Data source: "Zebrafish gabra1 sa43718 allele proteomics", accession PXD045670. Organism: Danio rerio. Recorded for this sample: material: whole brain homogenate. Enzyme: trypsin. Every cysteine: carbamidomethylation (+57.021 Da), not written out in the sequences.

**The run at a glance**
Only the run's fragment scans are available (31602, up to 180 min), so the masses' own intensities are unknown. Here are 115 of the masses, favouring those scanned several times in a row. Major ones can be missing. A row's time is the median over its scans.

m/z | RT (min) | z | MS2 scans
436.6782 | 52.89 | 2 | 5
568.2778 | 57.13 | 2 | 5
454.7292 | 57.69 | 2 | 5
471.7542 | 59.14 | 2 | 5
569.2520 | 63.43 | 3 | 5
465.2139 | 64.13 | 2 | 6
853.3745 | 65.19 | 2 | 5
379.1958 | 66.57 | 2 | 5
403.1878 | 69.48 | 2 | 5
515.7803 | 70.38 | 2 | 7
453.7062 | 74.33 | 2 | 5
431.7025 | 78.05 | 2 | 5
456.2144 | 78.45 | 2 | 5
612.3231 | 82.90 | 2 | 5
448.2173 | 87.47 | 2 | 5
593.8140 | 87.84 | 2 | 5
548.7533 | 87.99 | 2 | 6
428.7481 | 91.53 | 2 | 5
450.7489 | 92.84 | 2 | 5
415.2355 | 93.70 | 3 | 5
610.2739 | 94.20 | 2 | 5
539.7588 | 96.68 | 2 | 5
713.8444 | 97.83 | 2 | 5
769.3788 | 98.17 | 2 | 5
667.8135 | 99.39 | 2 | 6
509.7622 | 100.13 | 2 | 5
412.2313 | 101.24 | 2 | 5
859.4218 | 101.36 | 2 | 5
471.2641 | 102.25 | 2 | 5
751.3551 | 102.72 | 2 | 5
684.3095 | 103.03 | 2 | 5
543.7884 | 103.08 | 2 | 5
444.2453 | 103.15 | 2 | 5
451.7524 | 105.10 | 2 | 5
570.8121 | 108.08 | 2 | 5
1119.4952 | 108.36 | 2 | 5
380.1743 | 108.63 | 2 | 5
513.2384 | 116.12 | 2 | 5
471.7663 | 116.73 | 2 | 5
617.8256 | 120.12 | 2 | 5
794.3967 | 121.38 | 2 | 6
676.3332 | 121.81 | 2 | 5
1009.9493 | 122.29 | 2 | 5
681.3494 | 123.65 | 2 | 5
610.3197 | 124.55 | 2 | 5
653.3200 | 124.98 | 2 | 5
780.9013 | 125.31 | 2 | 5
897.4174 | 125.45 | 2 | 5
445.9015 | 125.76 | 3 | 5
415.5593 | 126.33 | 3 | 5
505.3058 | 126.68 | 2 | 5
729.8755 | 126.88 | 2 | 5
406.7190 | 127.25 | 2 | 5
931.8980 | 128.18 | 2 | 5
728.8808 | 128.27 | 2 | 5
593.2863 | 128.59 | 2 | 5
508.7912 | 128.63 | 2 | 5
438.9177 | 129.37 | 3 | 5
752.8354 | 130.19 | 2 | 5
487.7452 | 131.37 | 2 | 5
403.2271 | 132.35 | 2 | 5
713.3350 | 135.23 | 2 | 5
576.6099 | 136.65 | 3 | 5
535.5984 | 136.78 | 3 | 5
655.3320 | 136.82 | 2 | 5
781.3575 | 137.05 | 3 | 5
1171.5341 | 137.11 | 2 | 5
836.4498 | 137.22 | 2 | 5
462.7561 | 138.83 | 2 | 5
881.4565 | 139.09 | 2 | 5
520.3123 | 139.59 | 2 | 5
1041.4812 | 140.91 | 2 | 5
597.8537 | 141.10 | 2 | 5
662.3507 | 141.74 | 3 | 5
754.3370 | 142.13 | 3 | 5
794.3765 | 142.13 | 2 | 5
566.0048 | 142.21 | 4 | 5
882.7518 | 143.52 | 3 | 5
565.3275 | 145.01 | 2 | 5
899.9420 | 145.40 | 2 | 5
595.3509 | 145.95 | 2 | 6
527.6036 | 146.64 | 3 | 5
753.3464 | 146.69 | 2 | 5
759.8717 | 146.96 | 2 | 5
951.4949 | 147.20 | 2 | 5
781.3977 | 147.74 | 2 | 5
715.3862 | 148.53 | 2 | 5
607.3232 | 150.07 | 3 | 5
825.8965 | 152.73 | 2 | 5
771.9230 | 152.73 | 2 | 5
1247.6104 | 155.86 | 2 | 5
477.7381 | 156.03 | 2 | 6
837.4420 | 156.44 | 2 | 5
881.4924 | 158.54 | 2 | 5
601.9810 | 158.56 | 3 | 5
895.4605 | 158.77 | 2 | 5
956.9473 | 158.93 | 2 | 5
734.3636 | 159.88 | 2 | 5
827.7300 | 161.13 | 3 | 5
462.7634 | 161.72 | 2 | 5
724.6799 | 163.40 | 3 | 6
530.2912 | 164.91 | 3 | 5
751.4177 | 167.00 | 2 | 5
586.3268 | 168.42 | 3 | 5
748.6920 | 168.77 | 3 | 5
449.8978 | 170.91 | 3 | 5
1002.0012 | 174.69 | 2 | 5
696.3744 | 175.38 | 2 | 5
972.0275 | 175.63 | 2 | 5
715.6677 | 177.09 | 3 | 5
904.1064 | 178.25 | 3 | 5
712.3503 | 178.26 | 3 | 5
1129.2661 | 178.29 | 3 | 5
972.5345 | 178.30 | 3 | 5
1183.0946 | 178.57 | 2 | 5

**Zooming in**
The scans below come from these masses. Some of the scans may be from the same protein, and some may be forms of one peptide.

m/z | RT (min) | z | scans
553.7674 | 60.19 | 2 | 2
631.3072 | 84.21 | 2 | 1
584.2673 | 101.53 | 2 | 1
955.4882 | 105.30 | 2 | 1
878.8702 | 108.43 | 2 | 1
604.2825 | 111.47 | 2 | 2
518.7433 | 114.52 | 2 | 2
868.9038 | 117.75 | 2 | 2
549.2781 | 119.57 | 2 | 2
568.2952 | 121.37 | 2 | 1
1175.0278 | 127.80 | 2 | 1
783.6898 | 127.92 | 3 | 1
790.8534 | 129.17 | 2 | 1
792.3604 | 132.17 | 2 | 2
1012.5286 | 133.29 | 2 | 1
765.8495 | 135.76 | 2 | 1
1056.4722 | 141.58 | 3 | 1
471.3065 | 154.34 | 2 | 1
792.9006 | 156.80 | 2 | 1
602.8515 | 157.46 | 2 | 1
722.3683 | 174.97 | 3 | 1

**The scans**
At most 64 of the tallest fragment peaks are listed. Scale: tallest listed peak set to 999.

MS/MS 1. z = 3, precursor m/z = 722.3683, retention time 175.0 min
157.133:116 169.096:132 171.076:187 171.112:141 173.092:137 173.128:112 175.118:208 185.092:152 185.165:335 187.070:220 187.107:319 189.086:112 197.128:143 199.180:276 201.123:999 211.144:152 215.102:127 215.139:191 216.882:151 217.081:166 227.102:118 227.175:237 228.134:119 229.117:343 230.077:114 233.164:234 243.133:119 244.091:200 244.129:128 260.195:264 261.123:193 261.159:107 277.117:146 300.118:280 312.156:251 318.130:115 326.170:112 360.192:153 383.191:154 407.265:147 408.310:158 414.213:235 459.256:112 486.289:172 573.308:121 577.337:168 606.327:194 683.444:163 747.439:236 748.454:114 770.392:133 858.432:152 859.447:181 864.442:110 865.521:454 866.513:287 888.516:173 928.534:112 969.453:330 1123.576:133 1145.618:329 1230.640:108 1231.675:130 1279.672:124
Possible peptides:
1. DITAVSNNAGVDNFGLGM[+15.9949]LLK, fairly high, 90%
Source protein: Succinyl-CoA:3-ketoacid-coenzyme A transferase (oxct1b, Q08CC2)
Peak identities: [(201.12, "a2"), (228.13, "int. AGV"), (229.12, "b2"), (260.20, "y2"), (312.16, "b3-H2O"), (383.19, "b4-H2O"), (577.34, "y5"), (683.44, "y7-CH4SO"), (747.44, "y7"), (1123.58, "y10"), (1279.67, "y12")]

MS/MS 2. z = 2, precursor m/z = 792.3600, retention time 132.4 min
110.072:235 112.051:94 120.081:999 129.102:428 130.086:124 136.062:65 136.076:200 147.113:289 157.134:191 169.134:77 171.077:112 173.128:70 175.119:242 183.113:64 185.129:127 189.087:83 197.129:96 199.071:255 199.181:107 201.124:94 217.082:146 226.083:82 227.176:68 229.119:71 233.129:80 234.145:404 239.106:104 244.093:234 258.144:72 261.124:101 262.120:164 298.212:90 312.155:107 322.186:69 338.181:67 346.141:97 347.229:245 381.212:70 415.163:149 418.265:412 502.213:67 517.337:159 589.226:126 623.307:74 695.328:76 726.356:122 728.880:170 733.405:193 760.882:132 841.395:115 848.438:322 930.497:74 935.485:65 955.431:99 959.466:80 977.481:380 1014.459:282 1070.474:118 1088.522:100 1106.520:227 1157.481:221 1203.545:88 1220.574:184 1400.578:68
Possible peptides:
1. ESFNEEDSEVALSK, high, 99%
Source protein: Zinc finger protein 318 (znf318, A0A8M1RKK4)
Peak identities: [(120.08, "Imm-F"), (129.10, "y1-H2O"), (130.09, "y1-NH3"), (147.11, "y1"), (157.13, "int. AL-CO"), (173.13, "int. LS-CO"), (183.11, "int. LS-H2O"), (185.13, "int. AL"), (189.09, "a2"), (199.07, "b2-H2O"), (201.12, "int. LS"), (217.08, "b2"), (226.08, "int. NE-H2O"), (229.12, "int. EV"), (234.15, "y2"), (244.09, "int. NE"), (262.12, "int. FN"), (346.14, "b3-H2O"), (347.23, "y3"), (418.27, "y4"), (517.34, "y5"), (589.23, "b5-H2O"), (733.41, "y7"), (848.44, "y8"), (959.47, "y9-H2O"), (977.48, "y9"), (1088.52, "y10-H2O"), (1106.52, "y10"), (1203.55, "y11-NH3"), (1220.57, "y11")]

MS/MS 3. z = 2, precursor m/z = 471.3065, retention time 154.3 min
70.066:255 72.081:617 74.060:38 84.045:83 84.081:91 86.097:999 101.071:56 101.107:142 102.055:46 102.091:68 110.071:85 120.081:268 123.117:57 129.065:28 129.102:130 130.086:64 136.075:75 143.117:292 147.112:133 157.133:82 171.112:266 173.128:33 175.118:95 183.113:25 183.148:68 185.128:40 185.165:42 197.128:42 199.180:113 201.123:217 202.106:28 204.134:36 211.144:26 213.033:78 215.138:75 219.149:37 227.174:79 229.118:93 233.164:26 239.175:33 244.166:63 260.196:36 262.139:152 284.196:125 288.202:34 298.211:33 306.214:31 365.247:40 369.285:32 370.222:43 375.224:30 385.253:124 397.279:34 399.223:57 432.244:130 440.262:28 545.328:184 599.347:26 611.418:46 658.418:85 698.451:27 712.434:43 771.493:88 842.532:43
Possible peptides:
1. VALILGIDK, high, 99%
Source protein: Zinc finger protein 318 (znf318, A0A8M1RKK4)
Peak identities: [(72.08, "Imm-V"), (84.08, "Imm-K-NH3"), (86.10, "Imm-L/I"), (101.11, "Imm-K"), (129.10, "y1-H2O"), (130.09, "y1-NH3"), (143.12, "a2"), (147.11, "y1"), (157.13, "int. AL-CO"), (171.11, "b2"), (185.13, "int. AL"), (199.18, "int. LI-CO"), (201.12, "int. ID-CO"), (227.17, "int. LI"), (229.12, "int. ID"), (262.14, "y2"), (284.20, "b3"), (298.21, "int. ALI"), (369.29, "a4"), (375.22, "y3"), (397.28, "b4"), (399.22, "int. LGID"), (432.24, "y4"), (545.33, "y5"), (658.42, "y6"), (771.49, "y7"), (842.53, "y8")]

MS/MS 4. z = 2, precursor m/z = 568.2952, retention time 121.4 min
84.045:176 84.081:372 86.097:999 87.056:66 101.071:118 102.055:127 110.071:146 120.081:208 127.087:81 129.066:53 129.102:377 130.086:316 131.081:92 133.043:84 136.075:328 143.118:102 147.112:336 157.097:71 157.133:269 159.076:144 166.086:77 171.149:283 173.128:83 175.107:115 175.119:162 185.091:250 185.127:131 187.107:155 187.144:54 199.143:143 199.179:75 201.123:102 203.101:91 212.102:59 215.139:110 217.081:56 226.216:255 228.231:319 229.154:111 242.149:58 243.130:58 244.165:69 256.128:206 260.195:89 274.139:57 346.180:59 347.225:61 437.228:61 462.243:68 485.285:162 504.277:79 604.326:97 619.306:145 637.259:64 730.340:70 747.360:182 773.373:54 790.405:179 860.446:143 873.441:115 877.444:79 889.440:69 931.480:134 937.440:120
Possible peptides:
1. VVM[+15.9949]WEQTVK, high, 99%
Source protein: Structural maintenance of chromosomes protein (smc1al, Q6DRM9)
Peak identities: [(84.05, "Imm-E-H2O"), (84.08, "Imm-K-NH3"), (101.07, "Imm-Q"), (102.06, "Imm-E"), (129.10, "y1-H2O"), (130.09, "y1-NH3"), (147.11, "y1"), (171.15, "a2"), (199.14, "b2"), (229.15, "y2-NH3"), (346.18, "b3"), (347.23, "y3"), (604.33, "y5"), (773.37, "y6-NH3"), (790.41, "y6"), (873.44, "y7-CH4SO"), (937.44, "y7")]

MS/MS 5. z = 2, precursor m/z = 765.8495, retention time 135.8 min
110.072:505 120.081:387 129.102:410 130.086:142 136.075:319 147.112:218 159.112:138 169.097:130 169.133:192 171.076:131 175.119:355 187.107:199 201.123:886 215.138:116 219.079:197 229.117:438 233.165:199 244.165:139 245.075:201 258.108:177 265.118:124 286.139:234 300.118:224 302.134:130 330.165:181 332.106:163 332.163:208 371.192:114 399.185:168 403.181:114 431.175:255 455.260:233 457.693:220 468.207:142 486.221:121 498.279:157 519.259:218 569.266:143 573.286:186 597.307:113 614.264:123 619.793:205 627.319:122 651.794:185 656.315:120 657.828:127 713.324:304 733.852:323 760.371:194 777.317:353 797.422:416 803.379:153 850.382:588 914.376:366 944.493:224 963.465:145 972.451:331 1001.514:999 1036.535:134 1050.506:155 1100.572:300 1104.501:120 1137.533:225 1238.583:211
Possible peptides:
1. DITSSIHYEM[+15.9949]YR, high, 99%
Source protein: Septin 9a isoform 2 (septin9a, A0AB13ABE0)
Peak identities: [(110.07, "Imm-H"), (136.08, "Imm-Y"), (175.12, "y1"), (201.12, "a2"), (229.12, "b2"), (330.17, "b3"), (399.19, "b4-H2O"), (457.69, "y6²⁺"), (486.22, "b5-H2O"), (614.26, "y4"), (619.79, "y10-CH4SO²⁺"), (651.79, "y10²⁺"), (713.32, "y5-CH4SO"), (777.32, "y5"), (850.38, "y6-CH4SO"), (914.38, "y6"), (963.47, "y7-CH4SO"), (1137.53, "y9-CH4SO"), (1238.58, "y10-CH4SO")]

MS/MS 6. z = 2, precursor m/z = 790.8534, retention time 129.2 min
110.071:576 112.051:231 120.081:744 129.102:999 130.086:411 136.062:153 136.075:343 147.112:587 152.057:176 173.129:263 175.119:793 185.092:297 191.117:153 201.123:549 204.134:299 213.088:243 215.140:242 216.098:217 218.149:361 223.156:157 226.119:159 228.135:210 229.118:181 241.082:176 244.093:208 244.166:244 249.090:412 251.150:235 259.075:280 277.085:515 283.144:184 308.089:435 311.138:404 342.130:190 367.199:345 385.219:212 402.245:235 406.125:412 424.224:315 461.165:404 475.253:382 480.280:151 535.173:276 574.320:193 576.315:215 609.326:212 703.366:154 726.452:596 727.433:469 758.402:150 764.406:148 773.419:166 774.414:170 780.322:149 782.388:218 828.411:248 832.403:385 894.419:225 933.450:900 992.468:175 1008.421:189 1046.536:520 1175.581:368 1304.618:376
Possible peptides:
1. M[+15.9949]EEELTEEVEQAK, high, 99%
Source protein: Structural maintenance of chromosomes protein (smc1al, Q6DRM9)
Peak identities: [(129.10, "y1-H2O"), (130.09, "y1-NH3"), (147.11, "y1"), (201.12, "y2-NH3"), (213.09, "b2-CH4SO"), (218.15, "y2"), (249.09, "a2"), (259.08, "b2-H2O"), (277.09, "b2"), (342.13, "b3-CH4SO"), (406.13, "b3"), (475.25, "y4"), (535.17, "b4"), (574.32, "y5"), (703.37, "y6"), (832.40, "y7"), (933.45, "y8"), (1046.54, "y9"), (1175.58, "y10"), (1304.62, "y11")]

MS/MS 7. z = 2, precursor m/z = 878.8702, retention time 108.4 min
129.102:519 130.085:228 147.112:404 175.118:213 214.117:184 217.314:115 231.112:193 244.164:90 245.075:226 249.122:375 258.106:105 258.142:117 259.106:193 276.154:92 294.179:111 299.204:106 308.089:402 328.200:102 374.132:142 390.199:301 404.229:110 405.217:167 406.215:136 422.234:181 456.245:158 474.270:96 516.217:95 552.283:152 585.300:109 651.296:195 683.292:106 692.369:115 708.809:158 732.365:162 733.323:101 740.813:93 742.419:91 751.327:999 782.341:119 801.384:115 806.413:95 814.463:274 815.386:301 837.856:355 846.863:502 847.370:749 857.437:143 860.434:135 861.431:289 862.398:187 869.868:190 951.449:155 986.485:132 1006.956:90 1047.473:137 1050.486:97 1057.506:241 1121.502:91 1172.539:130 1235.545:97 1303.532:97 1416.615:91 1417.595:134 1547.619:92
Possible peptides:
1. EFDEDAEDRM[+15.9949]INEK, high, 99%
Source protein: Septin 9a isoform 2 (septin9a, A0AB13ABE0)
Peak identities: [(129.10, "y1-H2O"), (130.09, "y1-NH3"), (147.11, "y1"), (249.12, "a2"), (258.14, "y2-H2O"), (259.11, "b2-H2O"), (276.15, "y2"), (374.13, "b3-H2O"), (390.20, "y3"), (708.81, "y12-CH4SO²⁺"), (740.81, "y12²⁺"), (742.42, "y6-CH4SO"), (806.41, "y6"), (846.86, "parent-CH4SO²⁺"), (847.37, "parent-CH4SO²⁺ iso1"), (869.87, "parent-H2O²⁺"), (986.49, "y8-CH4SO"), (1050.49, "y8"), (1303.53, "b11-CH4SO"), (1416.62, "y12-CH4SO")]

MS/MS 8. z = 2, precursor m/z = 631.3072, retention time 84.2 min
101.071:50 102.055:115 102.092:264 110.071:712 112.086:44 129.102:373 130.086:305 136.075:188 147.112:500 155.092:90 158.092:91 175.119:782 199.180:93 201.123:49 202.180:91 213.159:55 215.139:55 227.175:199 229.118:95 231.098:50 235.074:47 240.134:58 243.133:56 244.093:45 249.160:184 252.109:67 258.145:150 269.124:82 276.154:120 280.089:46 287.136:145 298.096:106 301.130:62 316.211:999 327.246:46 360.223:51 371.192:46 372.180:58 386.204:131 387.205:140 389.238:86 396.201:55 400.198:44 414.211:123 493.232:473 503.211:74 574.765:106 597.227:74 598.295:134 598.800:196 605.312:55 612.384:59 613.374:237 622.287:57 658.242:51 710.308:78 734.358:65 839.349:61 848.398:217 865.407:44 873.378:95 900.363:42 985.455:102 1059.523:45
Possible peptides:
1. LYHNESEIEK, high, 99%
Source protein: Structural maintenance of chromosomes protein (smc1al, Q6DRM9)
Peak identities: [(102.06, "Imm-E"), (110.07, "Imm-H"), (129.10, "y1-H2O"), (130.09, "y1-NH3"), (136.08, "Imm-Y"), (147.11, "y1"), (249.16, "a2"), (258.15, "y2-H2O"), (276.15, "y2"), (389.24, "y3"), (396.20, "b3-H2O"), (414.21, "b3"), (493.23, "y8²⁺"), (574.77, "y9²⁺"), (605.31, "y5"), (734.36, "y6"), (848.40, "y7"), (873.38, "b7"), (985.46, "y8")]

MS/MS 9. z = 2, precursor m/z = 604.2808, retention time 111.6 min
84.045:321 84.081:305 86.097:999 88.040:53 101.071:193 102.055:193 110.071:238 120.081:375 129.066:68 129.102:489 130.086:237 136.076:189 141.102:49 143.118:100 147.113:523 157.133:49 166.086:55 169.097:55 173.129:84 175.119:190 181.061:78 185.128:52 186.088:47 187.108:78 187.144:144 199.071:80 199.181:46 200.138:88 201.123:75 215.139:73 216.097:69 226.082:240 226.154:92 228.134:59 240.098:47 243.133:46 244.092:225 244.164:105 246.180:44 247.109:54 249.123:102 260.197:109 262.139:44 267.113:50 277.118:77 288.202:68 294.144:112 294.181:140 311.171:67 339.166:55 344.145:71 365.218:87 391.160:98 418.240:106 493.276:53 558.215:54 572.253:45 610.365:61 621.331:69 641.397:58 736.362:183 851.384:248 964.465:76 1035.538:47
Possible peptides:
1. ENLDDQQAFK, high, 99%
Source protein: Zinc finger protein 318 (znf318, A0A8M1RKK4)
Peak identities: [(84.05, "Imm-E-H2O"), (84.08, "Imm-K-NH3"), (86.10, "Imm-L/I"), (88.04, "Imm-D"), (101.07, "Imm-Q"), (102.06, "a1"), (120.08, "Imm-F"), (129.10, "y1-H2O"), (130.09, "y1-NH3"), (147.11, "y1"), (200.14, "int. NL-CO"), (216.10, "a2"), (226.08, "b2-H2O"), (228.13, "int. NL"), (244.09, "b2"), (294.18, "y2"), (311.17, "y5²⁺"), (339.17, "b3-H2O"), (344.15, "int. LDD"), (365.22, "y3"), (493.28, "y4"), (621.33, "y5"), (736.36, "y6"), (851.38, "y7"), (964.47, "y8")]

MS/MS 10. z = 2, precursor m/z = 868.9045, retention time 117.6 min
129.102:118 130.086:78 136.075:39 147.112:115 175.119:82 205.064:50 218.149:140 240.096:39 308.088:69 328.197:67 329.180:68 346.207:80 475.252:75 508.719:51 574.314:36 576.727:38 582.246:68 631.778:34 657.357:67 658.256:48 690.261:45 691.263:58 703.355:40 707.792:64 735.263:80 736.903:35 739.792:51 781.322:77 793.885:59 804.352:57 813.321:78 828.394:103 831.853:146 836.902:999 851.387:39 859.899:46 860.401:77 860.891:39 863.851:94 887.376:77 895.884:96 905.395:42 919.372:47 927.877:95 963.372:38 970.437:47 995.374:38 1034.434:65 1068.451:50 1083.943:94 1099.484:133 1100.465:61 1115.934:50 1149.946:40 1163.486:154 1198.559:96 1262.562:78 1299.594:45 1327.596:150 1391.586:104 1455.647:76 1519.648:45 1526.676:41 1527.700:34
Relative to scan 6, the neutral mass is about 156.10 Da heavier. Shared peaks include that scan's y1, y2, y4, y5 and y6. Shifted by that mass: that scan's b4 to 691.26 (b5 here).
Possible peptides:
1. RM[+15.9949]EEELTEEVEQAK, high, 99%
Source protein: Structural maintenance of chromosomes protein (smc1al, Q6DRM9)
Peak identities: [(129.10, "y1-H2O"), (130.09, "y1-NH3"), (147.11, "y1"), (218.15, "y2"), (328.20, "y3-H2O"), (329.18, "y3-NH3"), (346.21, "y3"), (475.25, "y4"), (508.72, "b8-H2O²⁺"), (574.31, "y5"), (582.25, "b9²⁺"), (631.78, "b10²⁺"), (691.26, "b5"), (703.36, "y6"), (804.35, "b6"), (836.90, "parent-CH4SO²⁺"), (859.90, "parent-H2O²⁺"), (860.40, "parent-NH3²⁺"), (887.38, "b7-H2O"), (905.40, "b7"), (970.44, "b8-CH4SO"), (1034.43, "b8"), (1099.48, "b9-CH4SO"), (1163.49, "b9"), (1198.56, "b10-CH4SO"), (1262.56, "b10"), (1327.60, "b11-CH4SO"), (1391.59, "b11"), (1455.65, "b12-CH4SO"), (1519.65, "b12")]

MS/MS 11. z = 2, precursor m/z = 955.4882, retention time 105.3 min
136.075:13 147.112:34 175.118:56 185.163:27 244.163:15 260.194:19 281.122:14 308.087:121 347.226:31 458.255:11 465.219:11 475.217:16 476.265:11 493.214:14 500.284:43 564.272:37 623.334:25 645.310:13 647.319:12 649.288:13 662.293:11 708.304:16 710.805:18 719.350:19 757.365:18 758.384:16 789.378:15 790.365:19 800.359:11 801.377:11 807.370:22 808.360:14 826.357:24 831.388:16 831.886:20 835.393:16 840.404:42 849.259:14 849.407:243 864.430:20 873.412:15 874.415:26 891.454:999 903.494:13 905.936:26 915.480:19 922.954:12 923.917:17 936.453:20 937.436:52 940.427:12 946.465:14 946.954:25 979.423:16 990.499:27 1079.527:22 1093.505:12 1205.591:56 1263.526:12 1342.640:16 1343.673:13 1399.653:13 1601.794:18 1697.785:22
Possible peptides:
1. VLPSNGHSQVTANEESLK, high, 99%
Source protein: Zinc finger protein 318 (znf318, A0A8M1RKK4)
Peak identities: [(147.11, "y1"), (185.16, "a2"), (260.19, "y2"), (347.23, "y3"), (458.26, "y4-H2O"), (476.27, "y4"), (493.21, "int. PSNGH"), (719.35, "y6"), (757.37, "y14²⁺"), (840.40, "y16-H2O²⁺"), (849.41, "y16²⁺"), (873.41, "b17-H2O²⁺"), (874.42, "y8-NH3"), (891.45, "y8"), (905.94, "y17²⁺"), (946.47, "parent-H2O²⁺"), (946.95, "parent-NH3²⁺"), (990.50, "y9"), (1205.59, "y11"), (1342.64, "y12"), (1399.65, "y13"), (1697.79, "y16")]

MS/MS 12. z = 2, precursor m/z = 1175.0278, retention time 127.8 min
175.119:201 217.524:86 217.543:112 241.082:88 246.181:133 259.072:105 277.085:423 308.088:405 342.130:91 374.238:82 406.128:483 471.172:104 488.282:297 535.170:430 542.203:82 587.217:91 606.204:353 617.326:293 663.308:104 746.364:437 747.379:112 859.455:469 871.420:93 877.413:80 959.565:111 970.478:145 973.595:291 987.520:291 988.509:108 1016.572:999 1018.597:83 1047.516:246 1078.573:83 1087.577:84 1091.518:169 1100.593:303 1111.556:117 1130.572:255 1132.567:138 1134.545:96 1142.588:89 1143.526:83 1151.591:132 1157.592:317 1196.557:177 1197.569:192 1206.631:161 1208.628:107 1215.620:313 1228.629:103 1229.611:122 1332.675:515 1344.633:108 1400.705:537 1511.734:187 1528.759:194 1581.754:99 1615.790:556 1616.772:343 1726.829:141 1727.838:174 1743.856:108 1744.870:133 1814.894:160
Possible peptides:
1. M[+15.9949]EEEAQSQGQDLQLEENQVK, high, 99%
Source protein: Structural maintenance of chromosomes protein (smc1al, Q6DRM9)
Peak identities: [(246.18, "y2"), (259.07, "b2-H2O"), (277.09, "b2"), (342.13, "b3-CH4SO"), (374.24, "y3"), (406.13, "b3"), (471.17, "b4-CH4SO"), (488.28, "y4"), (535.17, "b4"), (606.20, "b5"), (617.33, "y5"), (746.36, "y6"), (859.46, "y7"), (970.48, "y8-NH3"), (1100.59, "y9"), (1215.62, "y10"), (1400.71, "y12"), (1511.73, "y13-NH3"), (1528.76, "y13"), (1615.79, "y14"), (1726.83, "y15-NH3"), (1727.84, "y15-NH3 iso1"), (1743.86, "y15"), (1744.87, "y15 iso1"), (1814.89, "y16")]

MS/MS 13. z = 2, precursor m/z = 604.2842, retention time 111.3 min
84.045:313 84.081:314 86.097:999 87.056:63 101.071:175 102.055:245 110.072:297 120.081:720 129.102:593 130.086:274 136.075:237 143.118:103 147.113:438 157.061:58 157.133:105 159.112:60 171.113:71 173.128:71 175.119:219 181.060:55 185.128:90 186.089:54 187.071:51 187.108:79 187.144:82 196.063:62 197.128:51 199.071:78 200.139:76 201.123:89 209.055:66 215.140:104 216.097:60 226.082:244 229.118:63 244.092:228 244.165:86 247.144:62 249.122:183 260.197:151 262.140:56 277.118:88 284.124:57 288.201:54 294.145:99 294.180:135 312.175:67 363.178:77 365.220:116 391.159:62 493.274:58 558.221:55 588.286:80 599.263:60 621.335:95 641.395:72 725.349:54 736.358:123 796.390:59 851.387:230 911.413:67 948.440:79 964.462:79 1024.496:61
Same precursor as scan 9 and at about the same time. The peaks in common include scan 9's y1, y2, y3, y4, y5, y6, y7 and y8.
Possible peptides:
1. ENLDDQQAFK, high, 99%
Source protein: Zinc finger protein 318 (znf318, A0A8M1RKK4)
Peak identities: [(84.05, "Imm-E-H2O"), (84.08, "Imm-K-NH3"), (86.10, "Imm-L/I"), (87.06, "Imm-N"), (101.07, "Imm-Q"), (102.06, "a1"), (120.08, "Imm-F"), (129.10, "y1-H2O"), (130.09, "y1-NH3"), (147.11, "y1"), (201.12, "int. LD-CO"), (216.10, "a2"), (226.08, "b2-H2O"), (229.12, "int. LD"), (244.09, "b2"), (294.18, "y2"), (365.22, "y3"), (493.27, "y4"), (621.34, "y5"), (736.36, "y6"), (851.39, "y7"), (964.46, "y8")]

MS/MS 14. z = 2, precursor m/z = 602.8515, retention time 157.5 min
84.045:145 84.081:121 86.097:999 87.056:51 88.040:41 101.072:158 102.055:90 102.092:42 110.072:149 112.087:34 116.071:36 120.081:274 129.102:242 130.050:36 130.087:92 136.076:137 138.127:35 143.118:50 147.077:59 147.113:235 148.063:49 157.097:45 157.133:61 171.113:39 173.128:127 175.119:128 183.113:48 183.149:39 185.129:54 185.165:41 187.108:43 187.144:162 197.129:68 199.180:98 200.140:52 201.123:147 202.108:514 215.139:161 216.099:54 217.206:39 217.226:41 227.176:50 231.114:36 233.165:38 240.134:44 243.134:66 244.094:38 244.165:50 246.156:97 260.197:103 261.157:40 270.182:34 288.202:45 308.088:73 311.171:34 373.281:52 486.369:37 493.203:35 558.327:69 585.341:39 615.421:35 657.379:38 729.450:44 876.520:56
Possible peptides:
1. LSQFNEILLK, high, 99%
Source protein: Glutathione S-transferase omega (gsto1, Q6DHK5)
Peak identities: [(84.05, "Imm-E-H2O"), (84.08, "Imm-K-NH3"), (86.10, "Imm-L/I"), (87.06, "Imm-N"), (101.07, "Imm-Q"), (102.06, "Imm-E"), (120.08, "Imm-F"), (129.10, "y1-H2O"), (130.09, "y1-NH3"), (147.11, "y1"), (173.13, "a2"), (183.11, "b2-H2O"), (201.12, "b2"), (260.20, "y2"), (311.17, "b3-H2O"), (373.28, "y3"), (486.37, "y4"), (729.45, "y6"), (876.52, "y7")]

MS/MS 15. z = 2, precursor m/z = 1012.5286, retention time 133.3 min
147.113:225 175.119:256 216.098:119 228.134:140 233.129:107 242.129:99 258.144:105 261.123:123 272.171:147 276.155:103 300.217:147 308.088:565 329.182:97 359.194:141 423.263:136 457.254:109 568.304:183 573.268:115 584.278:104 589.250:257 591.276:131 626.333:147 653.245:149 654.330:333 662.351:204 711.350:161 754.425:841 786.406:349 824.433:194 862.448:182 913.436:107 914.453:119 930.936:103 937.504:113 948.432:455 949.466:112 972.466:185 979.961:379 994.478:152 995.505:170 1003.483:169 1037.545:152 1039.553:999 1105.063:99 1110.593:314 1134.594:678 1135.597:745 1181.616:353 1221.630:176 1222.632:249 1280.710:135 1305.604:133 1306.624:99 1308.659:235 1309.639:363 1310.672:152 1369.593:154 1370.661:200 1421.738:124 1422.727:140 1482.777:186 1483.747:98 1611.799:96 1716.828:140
Possible peptides:
1. VVTLESDVAAPGVPEQERK, fairly high, 85%
Source protein: Zinc finger protein 318 (znf318, A0A8M1RKK4)
Peak identities: [(147.11, "y1"), (786.41, "y6"), (1039.55, "y9"), (1110.59, "y10"), (1181.62, "y11"), (1280.71, "y12"), (1482.78, "y14"), (1611.80, "y15")]

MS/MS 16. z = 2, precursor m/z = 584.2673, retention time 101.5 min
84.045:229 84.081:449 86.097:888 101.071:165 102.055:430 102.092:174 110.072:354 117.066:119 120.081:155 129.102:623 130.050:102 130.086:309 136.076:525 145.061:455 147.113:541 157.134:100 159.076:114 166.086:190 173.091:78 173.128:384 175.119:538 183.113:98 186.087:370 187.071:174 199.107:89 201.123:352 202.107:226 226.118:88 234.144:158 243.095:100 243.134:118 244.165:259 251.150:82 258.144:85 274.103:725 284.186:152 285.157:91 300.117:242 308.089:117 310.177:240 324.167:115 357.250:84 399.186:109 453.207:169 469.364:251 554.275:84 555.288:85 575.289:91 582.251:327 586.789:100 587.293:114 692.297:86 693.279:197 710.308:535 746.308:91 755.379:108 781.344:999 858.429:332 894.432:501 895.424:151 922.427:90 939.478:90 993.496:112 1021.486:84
Possible peptides:
1. SGELAQEYDR, high, 99%
Source protein: Structural maintenance of chromosomes protein (smc1al, Q6DRM9)
Peak identities: [(84.05, "Imm-E-H2O"), (86.10, "Imm-L/I"), (101.07, "Imm-Q"), (102.06, "Imm-E"), (117.07, "a2"), (136.08, "Imm-Y"), (145.06, "b2"), (175.12, "y1"), (274.10, "b3"), (453.21, "y3"), (582.25, "y4"), (692.30, "y5-H2O"), (693.28, "y5-NH3"), (710.31, "y5"), (781.34, "y6"), (894.43, "y7")]

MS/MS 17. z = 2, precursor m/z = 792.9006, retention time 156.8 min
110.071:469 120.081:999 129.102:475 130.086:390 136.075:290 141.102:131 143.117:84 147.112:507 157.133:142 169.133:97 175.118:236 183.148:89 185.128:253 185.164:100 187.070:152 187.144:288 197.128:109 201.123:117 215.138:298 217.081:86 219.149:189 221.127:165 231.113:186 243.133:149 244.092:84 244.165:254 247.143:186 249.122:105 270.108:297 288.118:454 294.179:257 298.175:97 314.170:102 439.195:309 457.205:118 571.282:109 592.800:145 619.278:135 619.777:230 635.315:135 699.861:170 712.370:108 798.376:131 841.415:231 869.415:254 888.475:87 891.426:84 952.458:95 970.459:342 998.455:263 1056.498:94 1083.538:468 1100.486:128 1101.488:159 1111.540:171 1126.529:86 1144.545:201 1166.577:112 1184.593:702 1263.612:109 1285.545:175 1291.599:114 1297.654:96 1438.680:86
Possible peptides:
1. ADTLTLEERDFFK, high, 99%
Source protein: Septin 9a isoform 2 (septin9a, A0AB13ABE0)
Peak identities: [(120.08, "Imm-F"), (129.10, "y1-H2O"), (130.09, "y1-NH3"), (147.11, "y1"), (187.07, "b2"), (187.14, "int. TL-CO"), (197.13, "int. TL-H2O"), (215.14, "int. TL"), (217.08, "int. DT"), (243.13, "int. LE"), (270.11, "b3-H2O"), (288.12, "b3"), (294.18, "y2"), (592.80, "y9²⁺"), (699.86, "y11²⁺"), (712.37, "y5"), (841.42, "y6"), (952.46, "y7-H2O"), (970.46, "y7"), (1083.54, "y8"), (1126.53, "b10-H2O"), (1144.55, "b10"), (1166.58, "y9-H2O"), (1184.59, "y9"), (1263.61, "a11"), (1291.60, "b11"), (1438.68, "b12")]

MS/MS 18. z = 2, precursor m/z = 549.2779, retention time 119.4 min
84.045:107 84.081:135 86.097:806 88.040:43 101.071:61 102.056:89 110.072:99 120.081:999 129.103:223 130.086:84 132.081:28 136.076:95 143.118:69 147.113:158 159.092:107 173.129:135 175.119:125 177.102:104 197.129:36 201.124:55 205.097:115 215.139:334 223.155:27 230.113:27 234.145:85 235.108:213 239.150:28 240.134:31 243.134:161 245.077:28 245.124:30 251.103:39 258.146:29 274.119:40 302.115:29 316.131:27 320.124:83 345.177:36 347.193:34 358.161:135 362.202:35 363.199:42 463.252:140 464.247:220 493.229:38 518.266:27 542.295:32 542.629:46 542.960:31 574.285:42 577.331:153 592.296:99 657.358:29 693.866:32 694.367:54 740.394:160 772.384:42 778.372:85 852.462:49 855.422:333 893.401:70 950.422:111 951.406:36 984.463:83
Possible peptides:
1. LEDYITTSR, high, 99%
Source protein: Structural maintenance of chromosomes protein (smc1al, Q6DRM9)
Peak identities: [(84.05, "Imm-E-H2O"), (86.10, "Imm-L/I"), (88.04, "Imm-D"), (102.06, "Imm-E"), (136.08, "Imm-Y"), (175.12, "y1"), (215.14, "a2"), (243.13, "b2"), (245.12, "y2-NH3"), (358.16, "b3"), (363.20, "y3"), (464.25, "y4"), (493.23, "int. DYIT"), (577.33, "y5"), (740.39, "y6"), (855.42, "y7"), (984.46, "y8")]
Probable second peptide in the scan: FGDWETQSK/2 at m/z 549.25, with y1 147.11, b2 205.10, y2 234.15, b3 320.12, y3 362.20, y4 463.25, y5 592.30, y6 778.37, y7 893.40, y8 950.42

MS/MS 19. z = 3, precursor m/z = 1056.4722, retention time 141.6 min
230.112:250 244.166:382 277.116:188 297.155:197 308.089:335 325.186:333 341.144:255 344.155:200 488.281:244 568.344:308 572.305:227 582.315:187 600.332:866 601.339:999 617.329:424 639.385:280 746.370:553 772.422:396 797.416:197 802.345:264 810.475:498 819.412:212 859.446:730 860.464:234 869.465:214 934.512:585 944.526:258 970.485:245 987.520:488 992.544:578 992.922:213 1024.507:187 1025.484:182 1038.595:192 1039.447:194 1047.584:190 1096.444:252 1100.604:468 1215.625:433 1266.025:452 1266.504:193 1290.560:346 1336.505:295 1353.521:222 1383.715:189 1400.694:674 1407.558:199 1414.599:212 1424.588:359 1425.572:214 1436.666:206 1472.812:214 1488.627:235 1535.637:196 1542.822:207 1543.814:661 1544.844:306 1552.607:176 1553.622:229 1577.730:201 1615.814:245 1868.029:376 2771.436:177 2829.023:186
Relative to scan 12, the neutral mass is about 818.35 Da heavier. The peaks in common include that scan's y4, y5, y6, y7, y9, y10, y12 and y14. Moved by the same mass: scan 12's b4 to 1353.52 (b10 here), b5 to 1424.59 (b11 here).
Possible peptides:
1. QEFEERM[+15.9949]EEEAQSQGQDLQLEENQVK, fairly high, 90%
Source protein: Structural maintenance of chromosomes protein (smc1al, Q6DRM9)
Peak identities: [(230.11, "a2"), (344.16, "int. QSQ"), (488.28, "y4"), (617.33, "y5"), (746.37, "y6"), (802.35, "b6-NH3"), (859.45, "y7"), (970.49, "y8-NH3"), (987.52, "y8"), (1100.60, "y9"), (1215.63, "y10"), (1336.51, "b10-NH3"), (1353.52, "b10"), (1400.69, "y12"), (1407.56, "b11-NH3"), (1424.59, "b11"), (1488.63, "b12-CH4SO"), (1552.61, "b12"), (1553.62, "b12 iso1"), (1615.81, "y14")]

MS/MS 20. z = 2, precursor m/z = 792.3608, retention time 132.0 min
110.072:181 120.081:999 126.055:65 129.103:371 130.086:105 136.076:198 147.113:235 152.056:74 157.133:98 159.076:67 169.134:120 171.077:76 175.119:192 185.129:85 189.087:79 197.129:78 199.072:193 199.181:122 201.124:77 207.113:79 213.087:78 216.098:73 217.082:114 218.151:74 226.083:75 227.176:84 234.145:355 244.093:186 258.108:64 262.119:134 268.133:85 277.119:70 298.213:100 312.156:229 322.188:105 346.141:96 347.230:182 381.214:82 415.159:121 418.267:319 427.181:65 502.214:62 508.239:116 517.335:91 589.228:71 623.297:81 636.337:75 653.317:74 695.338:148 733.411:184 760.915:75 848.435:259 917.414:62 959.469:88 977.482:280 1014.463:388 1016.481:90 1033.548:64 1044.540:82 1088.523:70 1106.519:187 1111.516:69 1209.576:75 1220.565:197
The same precursor as scan 2 and at about the same time. Shared peaks include that scan's y3, y4, y5, y7, y8, y9, y10 and y11.
Possible peptides:
1. ESFNEEDSEVALSK, high, 99%
Source protein: Zinc finger protein 318 (znf318, A0A8M1RKK4)
Peak identities: [(120.08, "Imm-F"), (129.10, "y1-H2O"), (130.09, "y1-NH3"), (147.11, "y1"), (157.13, "int. AL-CO"), (185.13, "int. AL"), (189.09, "a2"), (199.07, "b2-H2O"), (201.12, "int. LS"), (216.10, "int. NE-CO"), (217.08, "b2"), (226.08, "int. NE-H2O"), (234.15, "y2"), (244.09, "int. NE"), (262.12, "int. FN"), (346.14, "b3-H2O"), (347.23, "y3"), (418.27, "y4"), (517.34, "y5"), (589.23, "b5-H2O"), (733.41, "y7"), (848.44, "y8"), (959.47, "y9-H2O"), (977.48, "y9"), (1106.52, "y10"), (1220.57, "y11")]

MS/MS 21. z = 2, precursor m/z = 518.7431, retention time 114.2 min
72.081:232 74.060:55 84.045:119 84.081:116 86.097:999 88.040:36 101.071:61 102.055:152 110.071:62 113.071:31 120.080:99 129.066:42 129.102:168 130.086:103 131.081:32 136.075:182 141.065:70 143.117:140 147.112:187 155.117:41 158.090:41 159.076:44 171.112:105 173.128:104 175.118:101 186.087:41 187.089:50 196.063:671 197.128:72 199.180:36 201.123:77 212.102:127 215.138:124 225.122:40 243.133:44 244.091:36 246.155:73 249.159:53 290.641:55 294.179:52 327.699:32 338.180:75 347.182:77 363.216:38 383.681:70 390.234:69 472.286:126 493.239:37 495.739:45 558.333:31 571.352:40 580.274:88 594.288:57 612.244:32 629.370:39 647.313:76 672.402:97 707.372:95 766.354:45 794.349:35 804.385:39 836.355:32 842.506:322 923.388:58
Possible peptides:
1. EIM[+15.9949]PPDYR, high, 98%
Source protein: Zinc finger protein 318 (znf318, A0A8M1RKK4)
Peak identities: [(84.05, "Imm-E-H2O"), (86.10, "Imm-L/I"), (88.04, "Imm-D"), (102.06, "a1"), (136.08, "Imm-Y"), (158.09, "y1-NH3"), (175.12, "y1"), (215.14, "a2"), (225.12, "b2-H2O"), (243.13, "b2"), (338.18, "y2"), (647.31, "y5"), (794.35, "y6")]

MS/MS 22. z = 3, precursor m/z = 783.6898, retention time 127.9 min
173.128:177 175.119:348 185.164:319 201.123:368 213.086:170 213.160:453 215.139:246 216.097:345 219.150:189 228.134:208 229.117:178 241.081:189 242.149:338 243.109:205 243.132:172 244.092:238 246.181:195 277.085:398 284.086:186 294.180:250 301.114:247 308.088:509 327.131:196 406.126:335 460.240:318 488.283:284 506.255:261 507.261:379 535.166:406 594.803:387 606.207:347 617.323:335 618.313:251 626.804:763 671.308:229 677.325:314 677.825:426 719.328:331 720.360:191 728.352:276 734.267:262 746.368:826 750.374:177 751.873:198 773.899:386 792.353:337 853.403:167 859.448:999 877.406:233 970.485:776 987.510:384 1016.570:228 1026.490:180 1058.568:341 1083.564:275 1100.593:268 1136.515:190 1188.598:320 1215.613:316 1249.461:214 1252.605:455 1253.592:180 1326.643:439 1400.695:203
The same neutral mass as scan 12, at another charge and at about the same time. The peaks in common include that scan's y2, y4, y5, y6, y7, y9, y10 and y12.
Possible peptides:
1. M[+15.9949]EEEAQSQGQDLQLEENQVK, high, 99%
Source protein: Structural maintenance of chromosomes protein (smc1al, Q6DRM9)
Peak identities: [(213.09, "b2-CH4SO"), (246.18, "y2"), (277.09, "b2"), (301.11, "int. GQD"), (406.13, "b3"), (488.28, "y4"), (535.17, "b4"), (606.21, "b5"), (617.32, "y5"), (728.35, "y6-H2O"), (734.27, "b6"), (746.37, "y6"), (859.45, "y7"), (970.49, "y8-NH3"), (987.51, "y8"), (1083.56, "y9-NH3"), (1100.59, "y9"), (1215.61, "y10"), (1249.46, "b11"), (1326.64, "y11-NH3"), (1400.70, "y12")]

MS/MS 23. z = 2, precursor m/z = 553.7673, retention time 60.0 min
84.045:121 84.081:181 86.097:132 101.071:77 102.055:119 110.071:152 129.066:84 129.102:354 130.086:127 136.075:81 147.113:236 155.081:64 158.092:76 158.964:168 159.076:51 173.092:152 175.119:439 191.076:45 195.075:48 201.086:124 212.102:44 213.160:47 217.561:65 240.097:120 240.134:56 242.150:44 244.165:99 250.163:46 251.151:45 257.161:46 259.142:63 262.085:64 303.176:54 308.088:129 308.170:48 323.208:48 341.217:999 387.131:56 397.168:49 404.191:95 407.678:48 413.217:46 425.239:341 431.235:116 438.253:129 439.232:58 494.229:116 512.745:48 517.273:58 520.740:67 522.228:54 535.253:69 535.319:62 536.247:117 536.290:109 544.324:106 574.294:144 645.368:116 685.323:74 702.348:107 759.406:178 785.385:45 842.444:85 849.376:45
Possible peptides:
1. AEM[+15.9949]NTLQQR, high, 99%
Source protein: Structural maintenance of chromosomes protein (smc1al, Q6DRM9)
Peak identities: [(84.05, "Imm-E-H2O"), (86.10, "Imm-L/I"), (101.07, "Imm-Q"), (102.06, "Imm-E"), (158.09, "y1-NH3"), (173.09, "a2"), (175.12, "y1"), (201.09, "b2"), (303.18, "y2"), (431.24, "y3"), (544.32, "y4"), (645.37, "y5"), (759.41, "y6"), (842.44, "y7-CH4SO")]
Probable second peptide in the scan: EQM[+15.9949]QGLNDR/2 at m/z 553.75, with y3 404.19, y4 517.27, y5 574.29, y6 702.35

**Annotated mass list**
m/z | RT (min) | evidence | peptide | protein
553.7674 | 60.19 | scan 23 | AEM[+15.9949]NTLQQR | smc1al
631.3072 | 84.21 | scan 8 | LYHNESEIEK | smc1al
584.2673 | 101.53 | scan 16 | SGELAQEYDR | smc1al
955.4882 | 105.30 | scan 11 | VLPSNGHSQVTANEESLK | znf318
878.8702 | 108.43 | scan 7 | EFDEDAEDRM[+15.9949]INEK | septin9a
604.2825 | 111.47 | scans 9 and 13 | ENLDDQQAFK | znf318
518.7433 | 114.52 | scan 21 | EIM[+15.9949]PPDYR | znf318
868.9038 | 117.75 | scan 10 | RM[+15.9949]EEELTEEVEQAK | smc1al
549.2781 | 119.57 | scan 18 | LEDYITTSR | smc1al
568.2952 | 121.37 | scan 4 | VVM[+15.9949]WEQTVK | smc1al
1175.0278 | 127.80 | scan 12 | M[+15.9949]EEEAQSQGQDLQLEENQVK | smc1al
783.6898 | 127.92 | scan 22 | M[+15.9949]EEEAQSQGQDLQLEENQVK | smc1al
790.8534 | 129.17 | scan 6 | M[+15.9949]EEELTEEVEQAK | smc1al
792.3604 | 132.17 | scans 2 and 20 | ESFNEEDSEVALSK | znf318
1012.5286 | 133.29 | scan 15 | VVTLESDVAAPGVPEQERK | znf318
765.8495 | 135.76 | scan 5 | DITSSIHYEM[+15.9949]YR | septin9a
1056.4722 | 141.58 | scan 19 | QEFEERM[+15.9949]EEEAQSQGQDLQLEENQVK | smc1al
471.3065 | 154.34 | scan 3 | VALILGIDK | znf318
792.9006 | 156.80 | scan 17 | ADTLTLEERDFFK | septin9a
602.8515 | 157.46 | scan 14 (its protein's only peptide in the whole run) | LSQFNEILLK | gsto1 (rests on one peptide)
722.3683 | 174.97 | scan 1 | DITAVSNNAGVDNFGLGM[+15.9949]LLK | oxct1b

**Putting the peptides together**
- Scans 2, 3, 9, 11, 13, 15, 20 and 21: 6 peptides of Zinc finger protein 318 (znf318, A0A8M1RKK4). These scans cover residues 659-666, 850-858, 1583-1601, 1691-1708, 1785-1798 and 2160-2169 of its 2230 residues.
- Scans 4, 6, 8, 10, 12, 16, 18, 19, 22 and 23: 9 peptides of Structural maintenance of chromosomes protein (smc1al, Q6DRM9). These scans cover residues 161-170, 228-237, 348-373, 438-446, 454-467, 835-843 and 1002-1010 of its 1233 residues.
- Scans 5, 7 and 17: 3 peptides of Septin 9a isoform 2 (septin9a, A0AB13ABE0). These scans cover residues 472-484, 503-516 and 576-587 of its 611 residues.